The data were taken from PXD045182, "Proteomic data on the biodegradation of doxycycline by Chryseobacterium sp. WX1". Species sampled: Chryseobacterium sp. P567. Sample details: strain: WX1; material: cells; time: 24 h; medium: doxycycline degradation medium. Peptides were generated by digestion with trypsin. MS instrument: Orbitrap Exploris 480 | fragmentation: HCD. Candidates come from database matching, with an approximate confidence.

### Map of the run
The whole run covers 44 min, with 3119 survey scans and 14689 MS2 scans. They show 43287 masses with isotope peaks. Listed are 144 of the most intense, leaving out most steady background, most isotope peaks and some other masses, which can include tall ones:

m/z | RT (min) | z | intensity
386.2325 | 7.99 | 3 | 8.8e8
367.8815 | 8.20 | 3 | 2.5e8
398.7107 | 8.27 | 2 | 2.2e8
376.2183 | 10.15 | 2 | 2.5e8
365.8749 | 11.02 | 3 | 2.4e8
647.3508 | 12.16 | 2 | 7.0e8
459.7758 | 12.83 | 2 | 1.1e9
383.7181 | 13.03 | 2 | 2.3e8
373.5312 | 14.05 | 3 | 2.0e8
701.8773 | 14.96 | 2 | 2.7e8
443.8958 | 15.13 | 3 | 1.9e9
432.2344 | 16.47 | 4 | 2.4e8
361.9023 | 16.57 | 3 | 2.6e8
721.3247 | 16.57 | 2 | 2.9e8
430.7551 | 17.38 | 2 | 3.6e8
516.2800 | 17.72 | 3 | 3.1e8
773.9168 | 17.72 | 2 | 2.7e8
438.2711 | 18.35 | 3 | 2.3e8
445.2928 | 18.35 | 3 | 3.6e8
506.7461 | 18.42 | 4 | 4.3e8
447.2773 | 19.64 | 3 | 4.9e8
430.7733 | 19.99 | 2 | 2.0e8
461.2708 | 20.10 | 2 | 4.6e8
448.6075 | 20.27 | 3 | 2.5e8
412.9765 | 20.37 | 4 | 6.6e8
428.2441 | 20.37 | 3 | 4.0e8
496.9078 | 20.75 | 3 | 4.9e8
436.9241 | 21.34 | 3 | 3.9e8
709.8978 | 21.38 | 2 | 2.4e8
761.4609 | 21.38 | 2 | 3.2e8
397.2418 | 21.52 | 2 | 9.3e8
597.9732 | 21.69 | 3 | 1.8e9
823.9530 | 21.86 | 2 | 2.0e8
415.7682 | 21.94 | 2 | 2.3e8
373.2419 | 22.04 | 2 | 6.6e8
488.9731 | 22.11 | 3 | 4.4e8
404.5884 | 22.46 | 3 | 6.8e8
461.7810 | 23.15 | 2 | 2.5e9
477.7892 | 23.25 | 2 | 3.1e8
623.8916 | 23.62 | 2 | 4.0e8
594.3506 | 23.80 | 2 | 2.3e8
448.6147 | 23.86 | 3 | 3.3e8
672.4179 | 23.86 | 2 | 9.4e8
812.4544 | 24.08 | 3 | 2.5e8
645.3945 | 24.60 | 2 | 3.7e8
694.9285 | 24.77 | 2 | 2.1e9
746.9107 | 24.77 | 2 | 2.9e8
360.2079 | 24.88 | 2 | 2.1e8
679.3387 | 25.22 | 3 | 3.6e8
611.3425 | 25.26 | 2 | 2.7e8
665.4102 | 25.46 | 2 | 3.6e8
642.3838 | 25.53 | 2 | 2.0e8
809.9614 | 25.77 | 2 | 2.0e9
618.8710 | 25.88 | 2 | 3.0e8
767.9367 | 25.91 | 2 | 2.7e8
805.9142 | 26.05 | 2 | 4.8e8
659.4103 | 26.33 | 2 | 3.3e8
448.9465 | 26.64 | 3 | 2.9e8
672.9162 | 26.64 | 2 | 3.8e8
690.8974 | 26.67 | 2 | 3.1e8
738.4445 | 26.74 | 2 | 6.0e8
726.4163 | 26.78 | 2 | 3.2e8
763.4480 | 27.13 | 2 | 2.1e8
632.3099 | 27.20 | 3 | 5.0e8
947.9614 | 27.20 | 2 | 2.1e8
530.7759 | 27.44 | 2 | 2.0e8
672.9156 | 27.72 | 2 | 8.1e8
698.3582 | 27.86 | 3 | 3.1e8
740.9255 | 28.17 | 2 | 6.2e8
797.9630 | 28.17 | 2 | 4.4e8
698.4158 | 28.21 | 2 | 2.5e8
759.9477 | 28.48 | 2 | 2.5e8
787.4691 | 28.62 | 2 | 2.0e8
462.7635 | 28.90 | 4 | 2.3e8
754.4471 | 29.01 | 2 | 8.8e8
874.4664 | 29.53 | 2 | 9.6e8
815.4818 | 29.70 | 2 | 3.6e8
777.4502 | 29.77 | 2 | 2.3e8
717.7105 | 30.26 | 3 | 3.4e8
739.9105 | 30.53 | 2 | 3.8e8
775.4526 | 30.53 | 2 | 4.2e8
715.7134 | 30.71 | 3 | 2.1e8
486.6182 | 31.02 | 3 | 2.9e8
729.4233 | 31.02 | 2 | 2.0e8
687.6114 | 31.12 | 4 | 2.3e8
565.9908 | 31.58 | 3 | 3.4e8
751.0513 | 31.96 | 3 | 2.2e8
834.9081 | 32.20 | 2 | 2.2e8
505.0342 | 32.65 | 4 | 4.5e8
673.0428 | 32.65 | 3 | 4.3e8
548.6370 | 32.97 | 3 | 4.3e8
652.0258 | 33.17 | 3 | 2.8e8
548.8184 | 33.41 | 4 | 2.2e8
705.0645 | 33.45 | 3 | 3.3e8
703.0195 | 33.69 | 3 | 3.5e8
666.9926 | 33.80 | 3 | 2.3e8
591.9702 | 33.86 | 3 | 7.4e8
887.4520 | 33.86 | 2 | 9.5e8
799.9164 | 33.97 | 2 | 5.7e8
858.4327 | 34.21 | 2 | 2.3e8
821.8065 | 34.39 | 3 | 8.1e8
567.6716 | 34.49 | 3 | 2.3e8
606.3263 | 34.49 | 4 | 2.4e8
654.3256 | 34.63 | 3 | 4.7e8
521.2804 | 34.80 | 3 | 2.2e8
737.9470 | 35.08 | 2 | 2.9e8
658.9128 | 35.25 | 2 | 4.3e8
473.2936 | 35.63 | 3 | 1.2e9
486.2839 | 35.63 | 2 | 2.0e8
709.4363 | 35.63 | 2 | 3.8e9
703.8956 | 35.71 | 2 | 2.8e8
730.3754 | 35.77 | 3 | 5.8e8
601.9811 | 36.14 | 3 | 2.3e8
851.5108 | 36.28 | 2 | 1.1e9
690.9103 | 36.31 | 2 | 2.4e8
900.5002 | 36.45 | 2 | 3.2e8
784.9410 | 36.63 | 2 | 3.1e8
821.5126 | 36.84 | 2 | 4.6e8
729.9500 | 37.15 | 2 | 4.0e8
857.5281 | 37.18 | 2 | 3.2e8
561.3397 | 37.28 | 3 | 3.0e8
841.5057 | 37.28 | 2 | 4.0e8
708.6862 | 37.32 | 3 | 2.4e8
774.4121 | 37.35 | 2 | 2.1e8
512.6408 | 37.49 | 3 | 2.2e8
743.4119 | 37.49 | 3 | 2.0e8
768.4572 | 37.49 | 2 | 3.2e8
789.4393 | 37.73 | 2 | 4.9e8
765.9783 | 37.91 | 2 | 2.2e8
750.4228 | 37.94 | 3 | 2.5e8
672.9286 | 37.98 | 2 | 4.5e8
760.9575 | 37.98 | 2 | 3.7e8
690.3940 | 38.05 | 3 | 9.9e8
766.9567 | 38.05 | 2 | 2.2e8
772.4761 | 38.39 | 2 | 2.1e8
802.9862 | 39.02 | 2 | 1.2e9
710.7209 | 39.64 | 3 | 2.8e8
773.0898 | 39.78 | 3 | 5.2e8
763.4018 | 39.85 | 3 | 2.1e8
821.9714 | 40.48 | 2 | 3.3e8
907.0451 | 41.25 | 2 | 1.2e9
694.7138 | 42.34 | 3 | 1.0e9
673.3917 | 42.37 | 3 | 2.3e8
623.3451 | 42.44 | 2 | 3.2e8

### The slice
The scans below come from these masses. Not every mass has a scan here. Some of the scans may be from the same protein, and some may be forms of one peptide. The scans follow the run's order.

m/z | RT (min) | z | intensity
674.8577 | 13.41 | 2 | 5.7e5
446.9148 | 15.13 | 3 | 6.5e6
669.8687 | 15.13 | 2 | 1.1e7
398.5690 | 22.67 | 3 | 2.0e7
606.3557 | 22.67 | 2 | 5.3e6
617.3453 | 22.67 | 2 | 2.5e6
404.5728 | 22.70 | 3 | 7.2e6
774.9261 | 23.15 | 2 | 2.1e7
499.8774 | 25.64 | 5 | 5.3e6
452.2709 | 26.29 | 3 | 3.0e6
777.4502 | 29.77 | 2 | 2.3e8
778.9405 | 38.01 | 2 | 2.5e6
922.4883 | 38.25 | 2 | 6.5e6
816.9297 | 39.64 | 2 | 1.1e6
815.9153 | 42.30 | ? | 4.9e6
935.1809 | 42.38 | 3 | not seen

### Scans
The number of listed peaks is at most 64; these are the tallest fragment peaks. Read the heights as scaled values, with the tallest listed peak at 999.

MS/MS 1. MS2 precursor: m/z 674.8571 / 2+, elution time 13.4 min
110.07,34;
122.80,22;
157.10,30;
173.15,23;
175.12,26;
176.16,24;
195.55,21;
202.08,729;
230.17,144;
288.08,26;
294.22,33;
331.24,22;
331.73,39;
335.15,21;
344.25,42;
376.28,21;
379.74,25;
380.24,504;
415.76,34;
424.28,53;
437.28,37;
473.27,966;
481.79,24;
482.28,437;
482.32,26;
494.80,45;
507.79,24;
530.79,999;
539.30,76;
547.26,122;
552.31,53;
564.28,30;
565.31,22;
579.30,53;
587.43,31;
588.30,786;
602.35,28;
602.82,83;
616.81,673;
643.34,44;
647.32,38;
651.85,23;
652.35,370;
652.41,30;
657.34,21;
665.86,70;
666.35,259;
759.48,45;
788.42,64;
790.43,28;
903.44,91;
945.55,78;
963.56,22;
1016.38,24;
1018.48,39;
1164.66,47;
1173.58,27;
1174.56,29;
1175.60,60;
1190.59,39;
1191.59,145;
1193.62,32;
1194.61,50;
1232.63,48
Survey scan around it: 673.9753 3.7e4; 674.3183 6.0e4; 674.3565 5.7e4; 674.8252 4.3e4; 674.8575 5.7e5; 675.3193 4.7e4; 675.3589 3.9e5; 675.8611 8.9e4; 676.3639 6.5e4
Peak annotations: none made
Shortlist: no confident match

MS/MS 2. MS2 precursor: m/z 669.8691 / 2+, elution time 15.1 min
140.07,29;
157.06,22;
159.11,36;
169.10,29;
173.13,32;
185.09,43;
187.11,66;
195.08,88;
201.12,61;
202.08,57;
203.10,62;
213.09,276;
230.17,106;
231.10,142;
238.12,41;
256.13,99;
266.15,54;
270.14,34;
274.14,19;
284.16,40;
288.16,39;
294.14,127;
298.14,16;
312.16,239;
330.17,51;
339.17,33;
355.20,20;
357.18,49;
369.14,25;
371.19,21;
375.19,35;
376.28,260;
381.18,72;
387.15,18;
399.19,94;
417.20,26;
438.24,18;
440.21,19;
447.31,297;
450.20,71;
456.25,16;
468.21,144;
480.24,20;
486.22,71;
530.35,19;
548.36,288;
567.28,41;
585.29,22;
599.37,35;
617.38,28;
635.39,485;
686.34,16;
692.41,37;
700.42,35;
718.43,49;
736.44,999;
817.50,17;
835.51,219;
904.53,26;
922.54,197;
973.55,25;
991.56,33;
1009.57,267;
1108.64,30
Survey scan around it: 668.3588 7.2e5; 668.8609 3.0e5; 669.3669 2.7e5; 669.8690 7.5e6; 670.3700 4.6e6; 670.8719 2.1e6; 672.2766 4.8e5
Peak annotations: y1 at 376.28, y2 at 447.31, y3 at 548.36, y4 at 635.39, y5 at 736.44, y6 at 835.51, y7 at 922.54, y8 at 1009.57, y9 at 1108.64, b2 at 231.10, b3 at 330.17, b4 at 417.20, y3-H2O at 530.35, y4-H2O at 617.38, y5-H2O at 718.43, y6-H2O at 817.50, y7-H2O at 904.53, y8-H2O at 991.56, b2-H2O at 213.09, b3-H2O at 312.16, b4-H2O at 399.19, b5-H2O at 486.22, b6-H2O at 585.29, b7-H2O at 686.34, a2 at 203.10, int. VS-CO at 159.11, int. VS-H2O at 169.10, int. TV-CO at 173.13, int. VS at 187.11, int. TV at 201.12, int. VSS-H2O at 256.13, int. TVS-H2O at 270.14, int. VSS at 274.14, int. TVS at 288.16, int. TVSS at 375.19, intact tag at 230.17
Shortlist:
* ETVSSVTSTAK(+229.16) (99%)

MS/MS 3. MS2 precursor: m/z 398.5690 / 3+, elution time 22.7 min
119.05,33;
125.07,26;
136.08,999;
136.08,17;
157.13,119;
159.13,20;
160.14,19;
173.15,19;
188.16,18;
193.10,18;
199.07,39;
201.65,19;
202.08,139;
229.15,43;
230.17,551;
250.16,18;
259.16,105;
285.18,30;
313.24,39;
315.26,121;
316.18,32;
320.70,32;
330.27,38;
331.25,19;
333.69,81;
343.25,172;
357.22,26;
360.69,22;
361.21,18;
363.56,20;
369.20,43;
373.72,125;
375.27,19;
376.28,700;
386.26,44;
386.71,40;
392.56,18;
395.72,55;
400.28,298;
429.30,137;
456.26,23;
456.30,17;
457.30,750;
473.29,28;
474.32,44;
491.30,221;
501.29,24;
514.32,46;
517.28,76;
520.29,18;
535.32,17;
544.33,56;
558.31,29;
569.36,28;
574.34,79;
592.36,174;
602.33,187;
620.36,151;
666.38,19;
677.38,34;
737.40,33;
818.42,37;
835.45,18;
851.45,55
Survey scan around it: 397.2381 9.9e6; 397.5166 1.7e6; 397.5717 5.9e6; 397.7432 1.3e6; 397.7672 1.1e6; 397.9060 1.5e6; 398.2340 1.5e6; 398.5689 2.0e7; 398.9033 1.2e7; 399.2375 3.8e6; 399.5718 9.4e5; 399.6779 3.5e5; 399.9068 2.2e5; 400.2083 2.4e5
Peak annotations: y1 at 376.28, y2 at 491.30, y3 at 574.34, y4 at 737.40, y4^2 at 369.20, y6 at 851.45, b1 at 343.25, b2 at 400.28, b3 at 457.30, b4 at 620.36, b6 at 818.42, y2-H2O at 473.29, y4-NH3^2 at 360.69, a1 at 315.26, a3 at 429.30, a4 at 592.36, precursor-H2O^3 at 392.56, int. T(-18.01)D at 199.07, imm. Y at 136.08, intact tag at 230.17
Shortlist:
* (+229.16)-IGGYT(-18.01)DK(+229.16) (85%)

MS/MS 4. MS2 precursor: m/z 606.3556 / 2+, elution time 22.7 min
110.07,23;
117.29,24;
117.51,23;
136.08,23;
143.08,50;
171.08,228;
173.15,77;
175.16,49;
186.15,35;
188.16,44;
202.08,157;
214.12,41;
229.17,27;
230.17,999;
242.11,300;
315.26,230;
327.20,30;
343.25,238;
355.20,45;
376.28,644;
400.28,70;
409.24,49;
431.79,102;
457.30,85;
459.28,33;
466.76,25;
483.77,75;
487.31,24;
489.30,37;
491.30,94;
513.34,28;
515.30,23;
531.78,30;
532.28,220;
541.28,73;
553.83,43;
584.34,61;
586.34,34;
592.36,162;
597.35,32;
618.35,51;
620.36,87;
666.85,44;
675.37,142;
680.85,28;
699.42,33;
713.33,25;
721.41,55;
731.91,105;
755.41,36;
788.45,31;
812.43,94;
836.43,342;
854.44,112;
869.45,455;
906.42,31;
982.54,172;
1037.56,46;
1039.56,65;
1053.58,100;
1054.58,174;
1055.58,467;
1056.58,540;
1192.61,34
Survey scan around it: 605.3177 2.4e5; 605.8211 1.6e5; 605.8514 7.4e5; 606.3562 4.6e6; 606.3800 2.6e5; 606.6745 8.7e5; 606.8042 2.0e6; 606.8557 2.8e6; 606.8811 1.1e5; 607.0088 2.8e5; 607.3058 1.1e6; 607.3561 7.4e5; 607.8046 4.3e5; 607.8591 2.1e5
Compared with scan 3, this peptide measures about 18.01 Da heavier. Recurring here: scan 3's b1, b2, b3, b4, y1 and y2. Moved by the same mass: that scan's b6 to 836.43, y3 to 592.36, y4 to 755.41, y6 to 869.45.
Peak annotations: y1 at 376.28, y2 at 491.30, y3 at 592.36, y4 at 755.41, y5 at 812.43, y6 at 869.45, b1 at 343.25, b2 at 400.28, b3 at 457.30, b4 at 620.36, b5 at 721.41, b6 at 836.43, a1 at 315.26, precursor-H2O^2 at 597.35, imm. Y at 136.08, intact tag at 230.17
Shortlist:
* (+229.16)-IGGYTDK(+229.16) (99%)

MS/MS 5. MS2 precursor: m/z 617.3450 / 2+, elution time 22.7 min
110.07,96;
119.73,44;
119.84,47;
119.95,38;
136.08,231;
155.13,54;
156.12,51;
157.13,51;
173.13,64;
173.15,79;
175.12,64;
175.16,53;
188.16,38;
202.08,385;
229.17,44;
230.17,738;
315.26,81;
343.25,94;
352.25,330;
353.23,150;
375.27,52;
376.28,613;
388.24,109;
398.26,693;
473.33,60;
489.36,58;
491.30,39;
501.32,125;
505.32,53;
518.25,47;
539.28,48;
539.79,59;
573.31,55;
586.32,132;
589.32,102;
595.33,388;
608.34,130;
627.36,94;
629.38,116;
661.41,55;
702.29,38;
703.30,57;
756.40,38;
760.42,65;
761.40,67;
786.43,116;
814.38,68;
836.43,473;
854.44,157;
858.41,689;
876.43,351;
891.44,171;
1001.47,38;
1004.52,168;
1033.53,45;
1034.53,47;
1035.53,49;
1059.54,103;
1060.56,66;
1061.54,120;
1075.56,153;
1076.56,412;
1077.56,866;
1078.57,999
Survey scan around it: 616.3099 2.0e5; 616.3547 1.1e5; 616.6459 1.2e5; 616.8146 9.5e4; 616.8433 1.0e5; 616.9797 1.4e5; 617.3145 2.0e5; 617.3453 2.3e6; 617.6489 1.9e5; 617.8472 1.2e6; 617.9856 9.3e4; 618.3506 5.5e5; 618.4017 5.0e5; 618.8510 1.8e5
Peak annotations: none made
Shortlist: not identified

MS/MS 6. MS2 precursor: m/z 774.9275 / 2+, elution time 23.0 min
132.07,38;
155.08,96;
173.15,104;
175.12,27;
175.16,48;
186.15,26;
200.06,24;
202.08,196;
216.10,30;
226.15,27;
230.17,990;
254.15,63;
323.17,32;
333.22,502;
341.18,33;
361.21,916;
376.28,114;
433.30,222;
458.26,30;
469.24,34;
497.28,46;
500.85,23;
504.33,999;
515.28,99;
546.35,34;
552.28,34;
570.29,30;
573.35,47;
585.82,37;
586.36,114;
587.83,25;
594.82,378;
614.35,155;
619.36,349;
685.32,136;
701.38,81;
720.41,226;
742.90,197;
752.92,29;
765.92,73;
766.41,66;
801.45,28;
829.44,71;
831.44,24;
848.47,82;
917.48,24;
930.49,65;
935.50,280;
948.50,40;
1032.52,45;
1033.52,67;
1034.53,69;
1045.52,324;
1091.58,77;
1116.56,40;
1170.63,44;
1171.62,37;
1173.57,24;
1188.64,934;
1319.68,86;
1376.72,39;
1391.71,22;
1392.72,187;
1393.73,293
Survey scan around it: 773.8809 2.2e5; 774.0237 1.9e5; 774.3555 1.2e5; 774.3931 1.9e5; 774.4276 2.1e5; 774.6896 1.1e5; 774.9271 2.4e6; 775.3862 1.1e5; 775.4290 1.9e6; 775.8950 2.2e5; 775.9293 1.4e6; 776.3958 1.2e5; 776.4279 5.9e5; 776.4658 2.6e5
Peak annotations: y1 at 376.28, y2 at 433.30, y3 at 504.33, y4 at 619.36, y5 at 720.41, y6 at 848.47, y7 at 935.50, y9 at 1091.58, y10 at 1188.64, y10^2 at 594.82, b1 at 361.21, b2 at 458.26, b3 at 515.28, b4 at 614.35, b5 at 701.38, b6 at 829.44, b7 at 930.49, b8 at 1045.52, b9 at 1116.56, b10 at 1173.57, y6-NH3 at 831.44, y7-H2O at 917.48, y10-H2O at 1170.63, y10-NH3 at 1171.62, y10-H2O^2 at 585.82, a1 at 333.22, a4 at 586.36, a6 at 801.45, precursor-H2O^2 at 765.92, precursor-NH3^2 at 766.41, int. PG at 155.08, int. SQ at 216.10, int. PGV at 254.15, int. PGVS at 341.18, int. PGVSQ at 469.24, int. PGVSQT at 570.29, intact tag at 230.17
Shortlist:
* (+229.16)-MPGVSQTN(+0.98)AGK(+229.16) (99%)

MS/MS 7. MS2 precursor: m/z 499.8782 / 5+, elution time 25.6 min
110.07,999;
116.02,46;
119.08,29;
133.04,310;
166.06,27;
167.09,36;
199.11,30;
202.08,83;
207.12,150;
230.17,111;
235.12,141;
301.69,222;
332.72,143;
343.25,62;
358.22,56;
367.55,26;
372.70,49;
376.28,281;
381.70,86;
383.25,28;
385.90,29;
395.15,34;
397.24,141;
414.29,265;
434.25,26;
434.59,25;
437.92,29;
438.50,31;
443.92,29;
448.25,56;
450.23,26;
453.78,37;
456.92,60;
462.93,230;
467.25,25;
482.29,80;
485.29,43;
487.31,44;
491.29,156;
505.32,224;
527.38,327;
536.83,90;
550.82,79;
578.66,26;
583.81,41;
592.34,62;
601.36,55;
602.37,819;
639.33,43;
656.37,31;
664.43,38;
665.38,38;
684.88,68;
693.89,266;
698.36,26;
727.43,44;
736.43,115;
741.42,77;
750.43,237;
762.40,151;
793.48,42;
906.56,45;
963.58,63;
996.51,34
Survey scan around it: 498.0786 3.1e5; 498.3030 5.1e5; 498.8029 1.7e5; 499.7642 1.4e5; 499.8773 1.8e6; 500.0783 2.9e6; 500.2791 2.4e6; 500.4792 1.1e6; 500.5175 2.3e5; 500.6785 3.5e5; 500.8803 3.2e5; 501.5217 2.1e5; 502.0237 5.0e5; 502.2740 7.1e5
Peak annotations: y1 at 376.28, y2 at 505.32, y3 at 602.37, y3^2 at 301.69, y4 at 762.40, y4^2 at 381.70, y5^2 at 450.23, y6 at 996.51, y8^2 at 583.81, y10^2 at 698.36, b1 at 343.25, b2 at 414.29, b3 at 527.38, b4 at 664.43, b4^2 at 332.72, b5 at 793.48, b5^2 at 397.24, b6 at 906.56, b6^2 at 453.78, b7 at 963.58, b7^2 at 482.29, b8^2 at 550.82, b8^3 at 367.55, b10^2 at 665.38, b10^3 at 443.92, b11^2 at 693.89, b11^3 at 462.93, b12^2 at 750.43, b14^3 at 578.66, y2-H2O at 487.31, y4-H2O^2 at 372.70, y9-NH3^2 at 639.33, b9-H2O^2 at 592.34, b10-H2O^2 at 656.37, b11-H2O^2 at 684.88, b12-H2O^2 at 741.42, int. PH-CO at 207.12, int. PH at 235.12, int. PHC(+57.02) at 395.15, imm. H at 110.07, imm. C(cam) at 133.04, intact tag at 230.17
Shortlist:
* (+229.16)-IAIHELGHTQGLPHC(+57.02)PEK(+229.16) (99%)

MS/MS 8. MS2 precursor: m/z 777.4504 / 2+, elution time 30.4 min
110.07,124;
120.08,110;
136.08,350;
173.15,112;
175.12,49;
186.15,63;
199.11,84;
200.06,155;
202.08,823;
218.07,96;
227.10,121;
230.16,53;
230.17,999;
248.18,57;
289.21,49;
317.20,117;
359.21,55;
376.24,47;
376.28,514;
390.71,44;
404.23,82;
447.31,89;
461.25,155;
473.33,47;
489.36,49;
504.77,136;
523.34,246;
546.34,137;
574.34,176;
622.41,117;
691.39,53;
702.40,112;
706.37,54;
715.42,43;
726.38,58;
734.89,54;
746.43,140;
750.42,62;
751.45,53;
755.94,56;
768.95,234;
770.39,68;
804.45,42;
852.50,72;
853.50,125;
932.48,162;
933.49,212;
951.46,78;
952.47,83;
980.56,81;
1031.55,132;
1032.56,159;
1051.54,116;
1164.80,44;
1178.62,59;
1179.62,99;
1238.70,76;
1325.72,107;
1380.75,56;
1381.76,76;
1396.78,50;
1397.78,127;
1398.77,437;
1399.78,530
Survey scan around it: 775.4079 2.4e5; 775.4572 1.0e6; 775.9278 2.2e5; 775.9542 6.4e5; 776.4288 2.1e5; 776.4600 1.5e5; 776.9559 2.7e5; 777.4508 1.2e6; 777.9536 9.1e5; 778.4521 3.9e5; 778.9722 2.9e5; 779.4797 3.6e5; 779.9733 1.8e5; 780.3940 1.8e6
Peak annotations: y1 at 376.28, y2 at 523.34, y3 at 622.41, y4 at 751.45, y5 at 852.50, y6 at 980.56, b1 at 317.20, b2 at 404.23, b3 at 461.25, b4 at 574.34, b5 at 702.40, b7 at 932.48, b8 at 1031.55, b9 at 1178.62, a1 at 289.21, a2 at 376.24, a4 at 546.34, imm. F at 120.08, intact tag at 230.17, b8 13C at 1032.56
Shortlist:
* (+229.16)-SSGIQTEVFK(+229.16) (99%)

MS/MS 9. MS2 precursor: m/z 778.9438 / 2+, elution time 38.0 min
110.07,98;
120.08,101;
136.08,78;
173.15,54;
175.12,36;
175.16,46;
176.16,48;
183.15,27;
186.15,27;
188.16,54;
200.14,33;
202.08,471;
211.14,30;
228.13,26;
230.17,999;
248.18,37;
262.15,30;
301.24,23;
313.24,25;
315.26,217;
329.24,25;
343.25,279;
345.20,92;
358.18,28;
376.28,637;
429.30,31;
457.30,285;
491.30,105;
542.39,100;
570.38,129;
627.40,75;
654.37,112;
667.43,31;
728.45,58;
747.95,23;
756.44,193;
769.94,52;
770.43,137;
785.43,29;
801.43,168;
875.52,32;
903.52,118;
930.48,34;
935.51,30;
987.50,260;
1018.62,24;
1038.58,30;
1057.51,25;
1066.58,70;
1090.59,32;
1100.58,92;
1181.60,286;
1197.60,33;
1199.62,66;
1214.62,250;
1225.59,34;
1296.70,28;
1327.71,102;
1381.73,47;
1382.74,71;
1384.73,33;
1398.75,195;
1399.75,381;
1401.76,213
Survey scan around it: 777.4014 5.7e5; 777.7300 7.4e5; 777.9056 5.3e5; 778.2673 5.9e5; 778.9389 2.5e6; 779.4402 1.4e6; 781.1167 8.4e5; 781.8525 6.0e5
Peak annotations: y1 at 376.28, y2 at 491.30, y3 at 654.37, y4 at 801.43, y5 at 930.48, y6 at 987.50, y7 at 1100.58, y8 at 1214.62, b1 at 343.25, b2 at 457.30, b3 at 570.38, b4 at 627.40, b5 at 756.44, b6 at 903.52, b7 at 1066.58, b8 at 1181.60, y8-NH3 at 1197.60, a1 at 315.26, a2 at 429.30, a3 at 542.39, a5 at 728.45, a6 at 875.52, a7 at 1038.58, precursor-H2O^2 at 769.94, precursor-NH3^2 at 770.43, int. NL-CO at 200.14, int. NL at 228.13, imm. F at 120.08, imm. Y at 136.08, intact tag at 230.17
Shortlist:
* (+229.16)-INLGEFYDK(+229.16) (90%)

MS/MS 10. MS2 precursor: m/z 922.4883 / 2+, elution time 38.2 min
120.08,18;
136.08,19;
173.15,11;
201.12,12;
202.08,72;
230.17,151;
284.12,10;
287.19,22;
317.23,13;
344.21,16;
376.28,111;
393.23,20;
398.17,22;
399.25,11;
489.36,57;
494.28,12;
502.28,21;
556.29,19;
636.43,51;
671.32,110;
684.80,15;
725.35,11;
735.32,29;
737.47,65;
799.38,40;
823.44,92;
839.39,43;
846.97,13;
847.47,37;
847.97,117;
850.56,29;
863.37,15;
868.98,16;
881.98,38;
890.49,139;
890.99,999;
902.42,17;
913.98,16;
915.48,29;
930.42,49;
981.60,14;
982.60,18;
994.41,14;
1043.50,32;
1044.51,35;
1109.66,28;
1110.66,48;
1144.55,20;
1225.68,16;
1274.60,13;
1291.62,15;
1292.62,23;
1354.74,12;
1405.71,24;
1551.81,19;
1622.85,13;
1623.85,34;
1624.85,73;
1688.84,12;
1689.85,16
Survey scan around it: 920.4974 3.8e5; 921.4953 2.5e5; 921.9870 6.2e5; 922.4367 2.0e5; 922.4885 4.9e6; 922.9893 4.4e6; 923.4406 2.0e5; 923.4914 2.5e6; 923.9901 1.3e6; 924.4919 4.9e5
Peak annotations: y1 at 376.28, y2 at 489.36, y3 at 636.43, y4 at 737.47, y5 at 850.56, y6 at 981.60, y7 at 1109.66, b1 at 287.19, b2 at 344.21, b5 at 735.32, b6 at 863.37, b7 at 994.41, b4-CH4SO at 556.29, b5-CH4SO at 671.32, b6-CH4SO at 799.38, b7-CH4SO at 930.42, b8-CH4SO at 1043.50, b9-CH4SO at 1144.55, b10-CH4SO at 1291.62, precursor-CH4SO^2 at 890.49, imm. F at 120.08, intact tag at 230.17, b8-CH4SO 13C at 1044.51, b10-CH4SO 13C at 1292.62
Shortlist:
* (+229.16)-GGM(+15.99)EDQMITFLK(+229.16) (99%)

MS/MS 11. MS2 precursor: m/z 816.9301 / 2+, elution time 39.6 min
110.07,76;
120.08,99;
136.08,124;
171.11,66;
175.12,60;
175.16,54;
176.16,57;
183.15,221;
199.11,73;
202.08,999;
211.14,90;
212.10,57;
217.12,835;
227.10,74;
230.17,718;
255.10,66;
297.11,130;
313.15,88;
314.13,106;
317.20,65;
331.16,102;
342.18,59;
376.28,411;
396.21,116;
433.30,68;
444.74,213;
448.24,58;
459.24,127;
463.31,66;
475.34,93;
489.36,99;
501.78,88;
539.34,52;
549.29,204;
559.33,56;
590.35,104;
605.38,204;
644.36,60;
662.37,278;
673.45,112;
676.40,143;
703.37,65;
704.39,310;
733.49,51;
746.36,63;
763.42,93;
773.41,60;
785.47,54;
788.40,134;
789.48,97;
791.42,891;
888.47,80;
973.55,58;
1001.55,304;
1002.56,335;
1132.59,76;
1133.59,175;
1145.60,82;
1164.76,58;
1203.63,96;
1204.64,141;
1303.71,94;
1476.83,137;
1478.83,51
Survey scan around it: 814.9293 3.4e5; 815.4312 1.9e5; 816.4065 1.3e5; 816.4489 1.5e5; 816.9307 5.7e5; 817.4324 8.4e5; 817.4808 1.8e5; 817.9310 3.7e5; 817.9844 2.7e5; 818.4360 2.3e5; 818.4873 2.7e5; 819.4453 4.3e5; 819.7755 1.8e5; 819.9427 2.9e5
Peak annotations: y2 at 217.12, y3 at 331.16, b1 at 317.20, b2 at 448.24, b3 at 549.29, b4 at 662.37, b5 at 791.42, b6 at 888.47, b7 at 1001.55, b8 at 1132.59, b9 at 1203.63, y2-H2O at 199.11, y3-H2O at 313.15, y3-NH3 at 314.13, b4-H2O at 644.36, b5-H2O at 773.41, a5 at 763.42, a7 at 973.55, int. PIM at 342.18, intact tag at 230.17, b7 13C at 1002.56, b9 13C at 1204.64
Shortlist:
* (+229.16)-SMTIEPIMAVNPT (99%)

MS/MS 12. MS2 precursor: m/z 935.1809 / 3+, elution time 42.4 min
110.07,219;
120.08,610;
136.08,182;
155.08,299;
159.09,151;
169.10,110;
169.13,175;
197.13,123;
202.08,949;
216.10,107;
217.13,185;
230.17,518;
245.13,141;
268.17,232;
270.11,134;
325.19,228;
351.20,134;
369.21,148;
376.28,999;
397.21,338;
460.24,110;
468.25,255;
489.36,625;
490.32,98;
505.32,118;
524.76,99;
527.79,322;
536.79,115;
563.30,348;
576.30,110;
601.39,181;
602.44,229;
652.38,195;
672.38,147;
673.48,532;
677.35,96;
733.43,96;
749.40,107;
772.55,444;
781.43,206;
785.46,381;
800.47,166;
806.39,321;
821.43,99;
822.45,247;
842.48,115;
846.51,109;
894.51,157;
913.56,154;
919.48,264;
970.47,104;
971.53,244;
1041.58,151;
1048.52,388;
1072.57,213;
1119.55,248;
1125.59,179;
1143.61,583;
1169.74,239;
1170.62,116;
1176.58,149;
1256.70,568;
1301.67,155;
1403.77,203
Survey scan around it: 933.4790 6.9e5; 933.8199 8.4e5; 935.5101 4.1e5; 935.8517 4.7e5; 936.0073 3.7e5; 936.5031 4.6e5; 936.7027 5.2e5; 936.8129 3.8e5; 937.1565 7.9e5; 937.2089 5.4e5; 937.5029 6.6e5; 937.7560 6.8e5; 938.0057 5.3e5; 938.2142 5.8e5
Peak annotations: y1 at 376.28, y2 at 489.36, y3 at 602.44, y4 at 673.48, y5 at 772.55, b4 at 576.30, b5 at 677.35, b6 at 806.39, b7 at 919.48, b8 at 1048.52, b9 at 1119.55, b10 at 1176.58, int. GSA at 216.10, intact tag at 230.17
Shortlist:
* (+229.16)-MGSATELEAGSQGQLDNLVAILK(+229.16) (99%)

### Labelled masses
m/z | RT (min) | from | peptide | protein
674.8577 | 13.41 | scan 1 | unknown | -
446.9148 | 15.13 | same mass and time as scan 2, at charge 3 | ETVSSVTSTAK(+229.16) | DUF937 domain-containing protein (A0A411DLC9)
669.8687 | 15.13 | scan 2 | ETVSSVTSTAK(+229.16) | DUF937 domain-containing protein (A0A411DLC9)
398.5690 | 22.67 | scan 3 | (+229.16)-IGGYT(-18.01)DK(+229.16) | DUF937 domain-containing protein (A0A411DLC9)
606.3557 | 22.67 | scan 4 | (+229.16)-IGGYTDK(+229.16) | DUF937 domain-containing protein (A0A411DLC9)
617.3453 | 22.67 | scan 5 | unknown | -
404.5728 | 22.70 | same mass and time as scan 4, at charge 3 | (+229.16)-IGGYTDK(+229.16) | DUF937 domain-containing protein (A0A411DLC9)
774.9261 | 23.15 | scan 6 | (+229.16)-MPGVSQTN(+0.98)AGK(+229.16) | Hemin ABC transporter substrate-binding protein (A0A411DLP3)
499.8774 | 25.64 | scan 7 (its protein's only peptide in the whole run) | (+229.16)-IAIHELGHTQGLPHC(+57.02)PEK(+229.16) | Zn-dependent protease (A0A411DJK9) (rests on one peptide)
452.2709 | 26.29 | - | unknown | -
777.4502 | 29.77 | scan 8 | (+229.16)-SSGIQTEVFK(+229.16) | Hemin ABC transporter substrate-binding protein (A0A411DLP3)
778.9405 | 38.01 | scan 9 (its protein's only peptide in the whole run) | (+229.16)-INLGEFYDK(+229.16) | Histidine kinase (A0A411DQG4) (rests on one peptide)
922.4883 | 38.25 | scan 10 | (+229.16)-GGM(+15.99)EDQMITFLK(+229.16) | DUF937 domain-containing protein (A0A411DLC9)
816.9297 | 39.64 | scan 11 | (+229.16)-SMTIEPIMAVNPT | Hemin ABC transporter substrate-binding protein (A0A411DLP3)
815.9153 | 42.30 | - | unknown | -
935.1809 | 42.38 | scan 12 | (+229.16)-MGSATELEAGSQGQLDNLVAILK(+229.16) | DUF937 domain-containing protein (A0A411DLC9)

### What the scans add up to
- Scans 2, 3, 4, 10 and 12: 4 peptides of DUF937 domain-containing protein (EU348_08315, A0A411DLC9, Chryseobacterium indologenes). These scans cover residues 178-188, 303-314, 341-363 and 372-378 of its 443 residues.
- Scans 6, 8 and 11: 3 peptides of Hemin ABC transporter substrate-binding protein (EU348_08890, A0A411DLP3, Chryseobacterium indologenes). These scans cover residues 87-99, 118-127 and 247-257 of its 292 residues.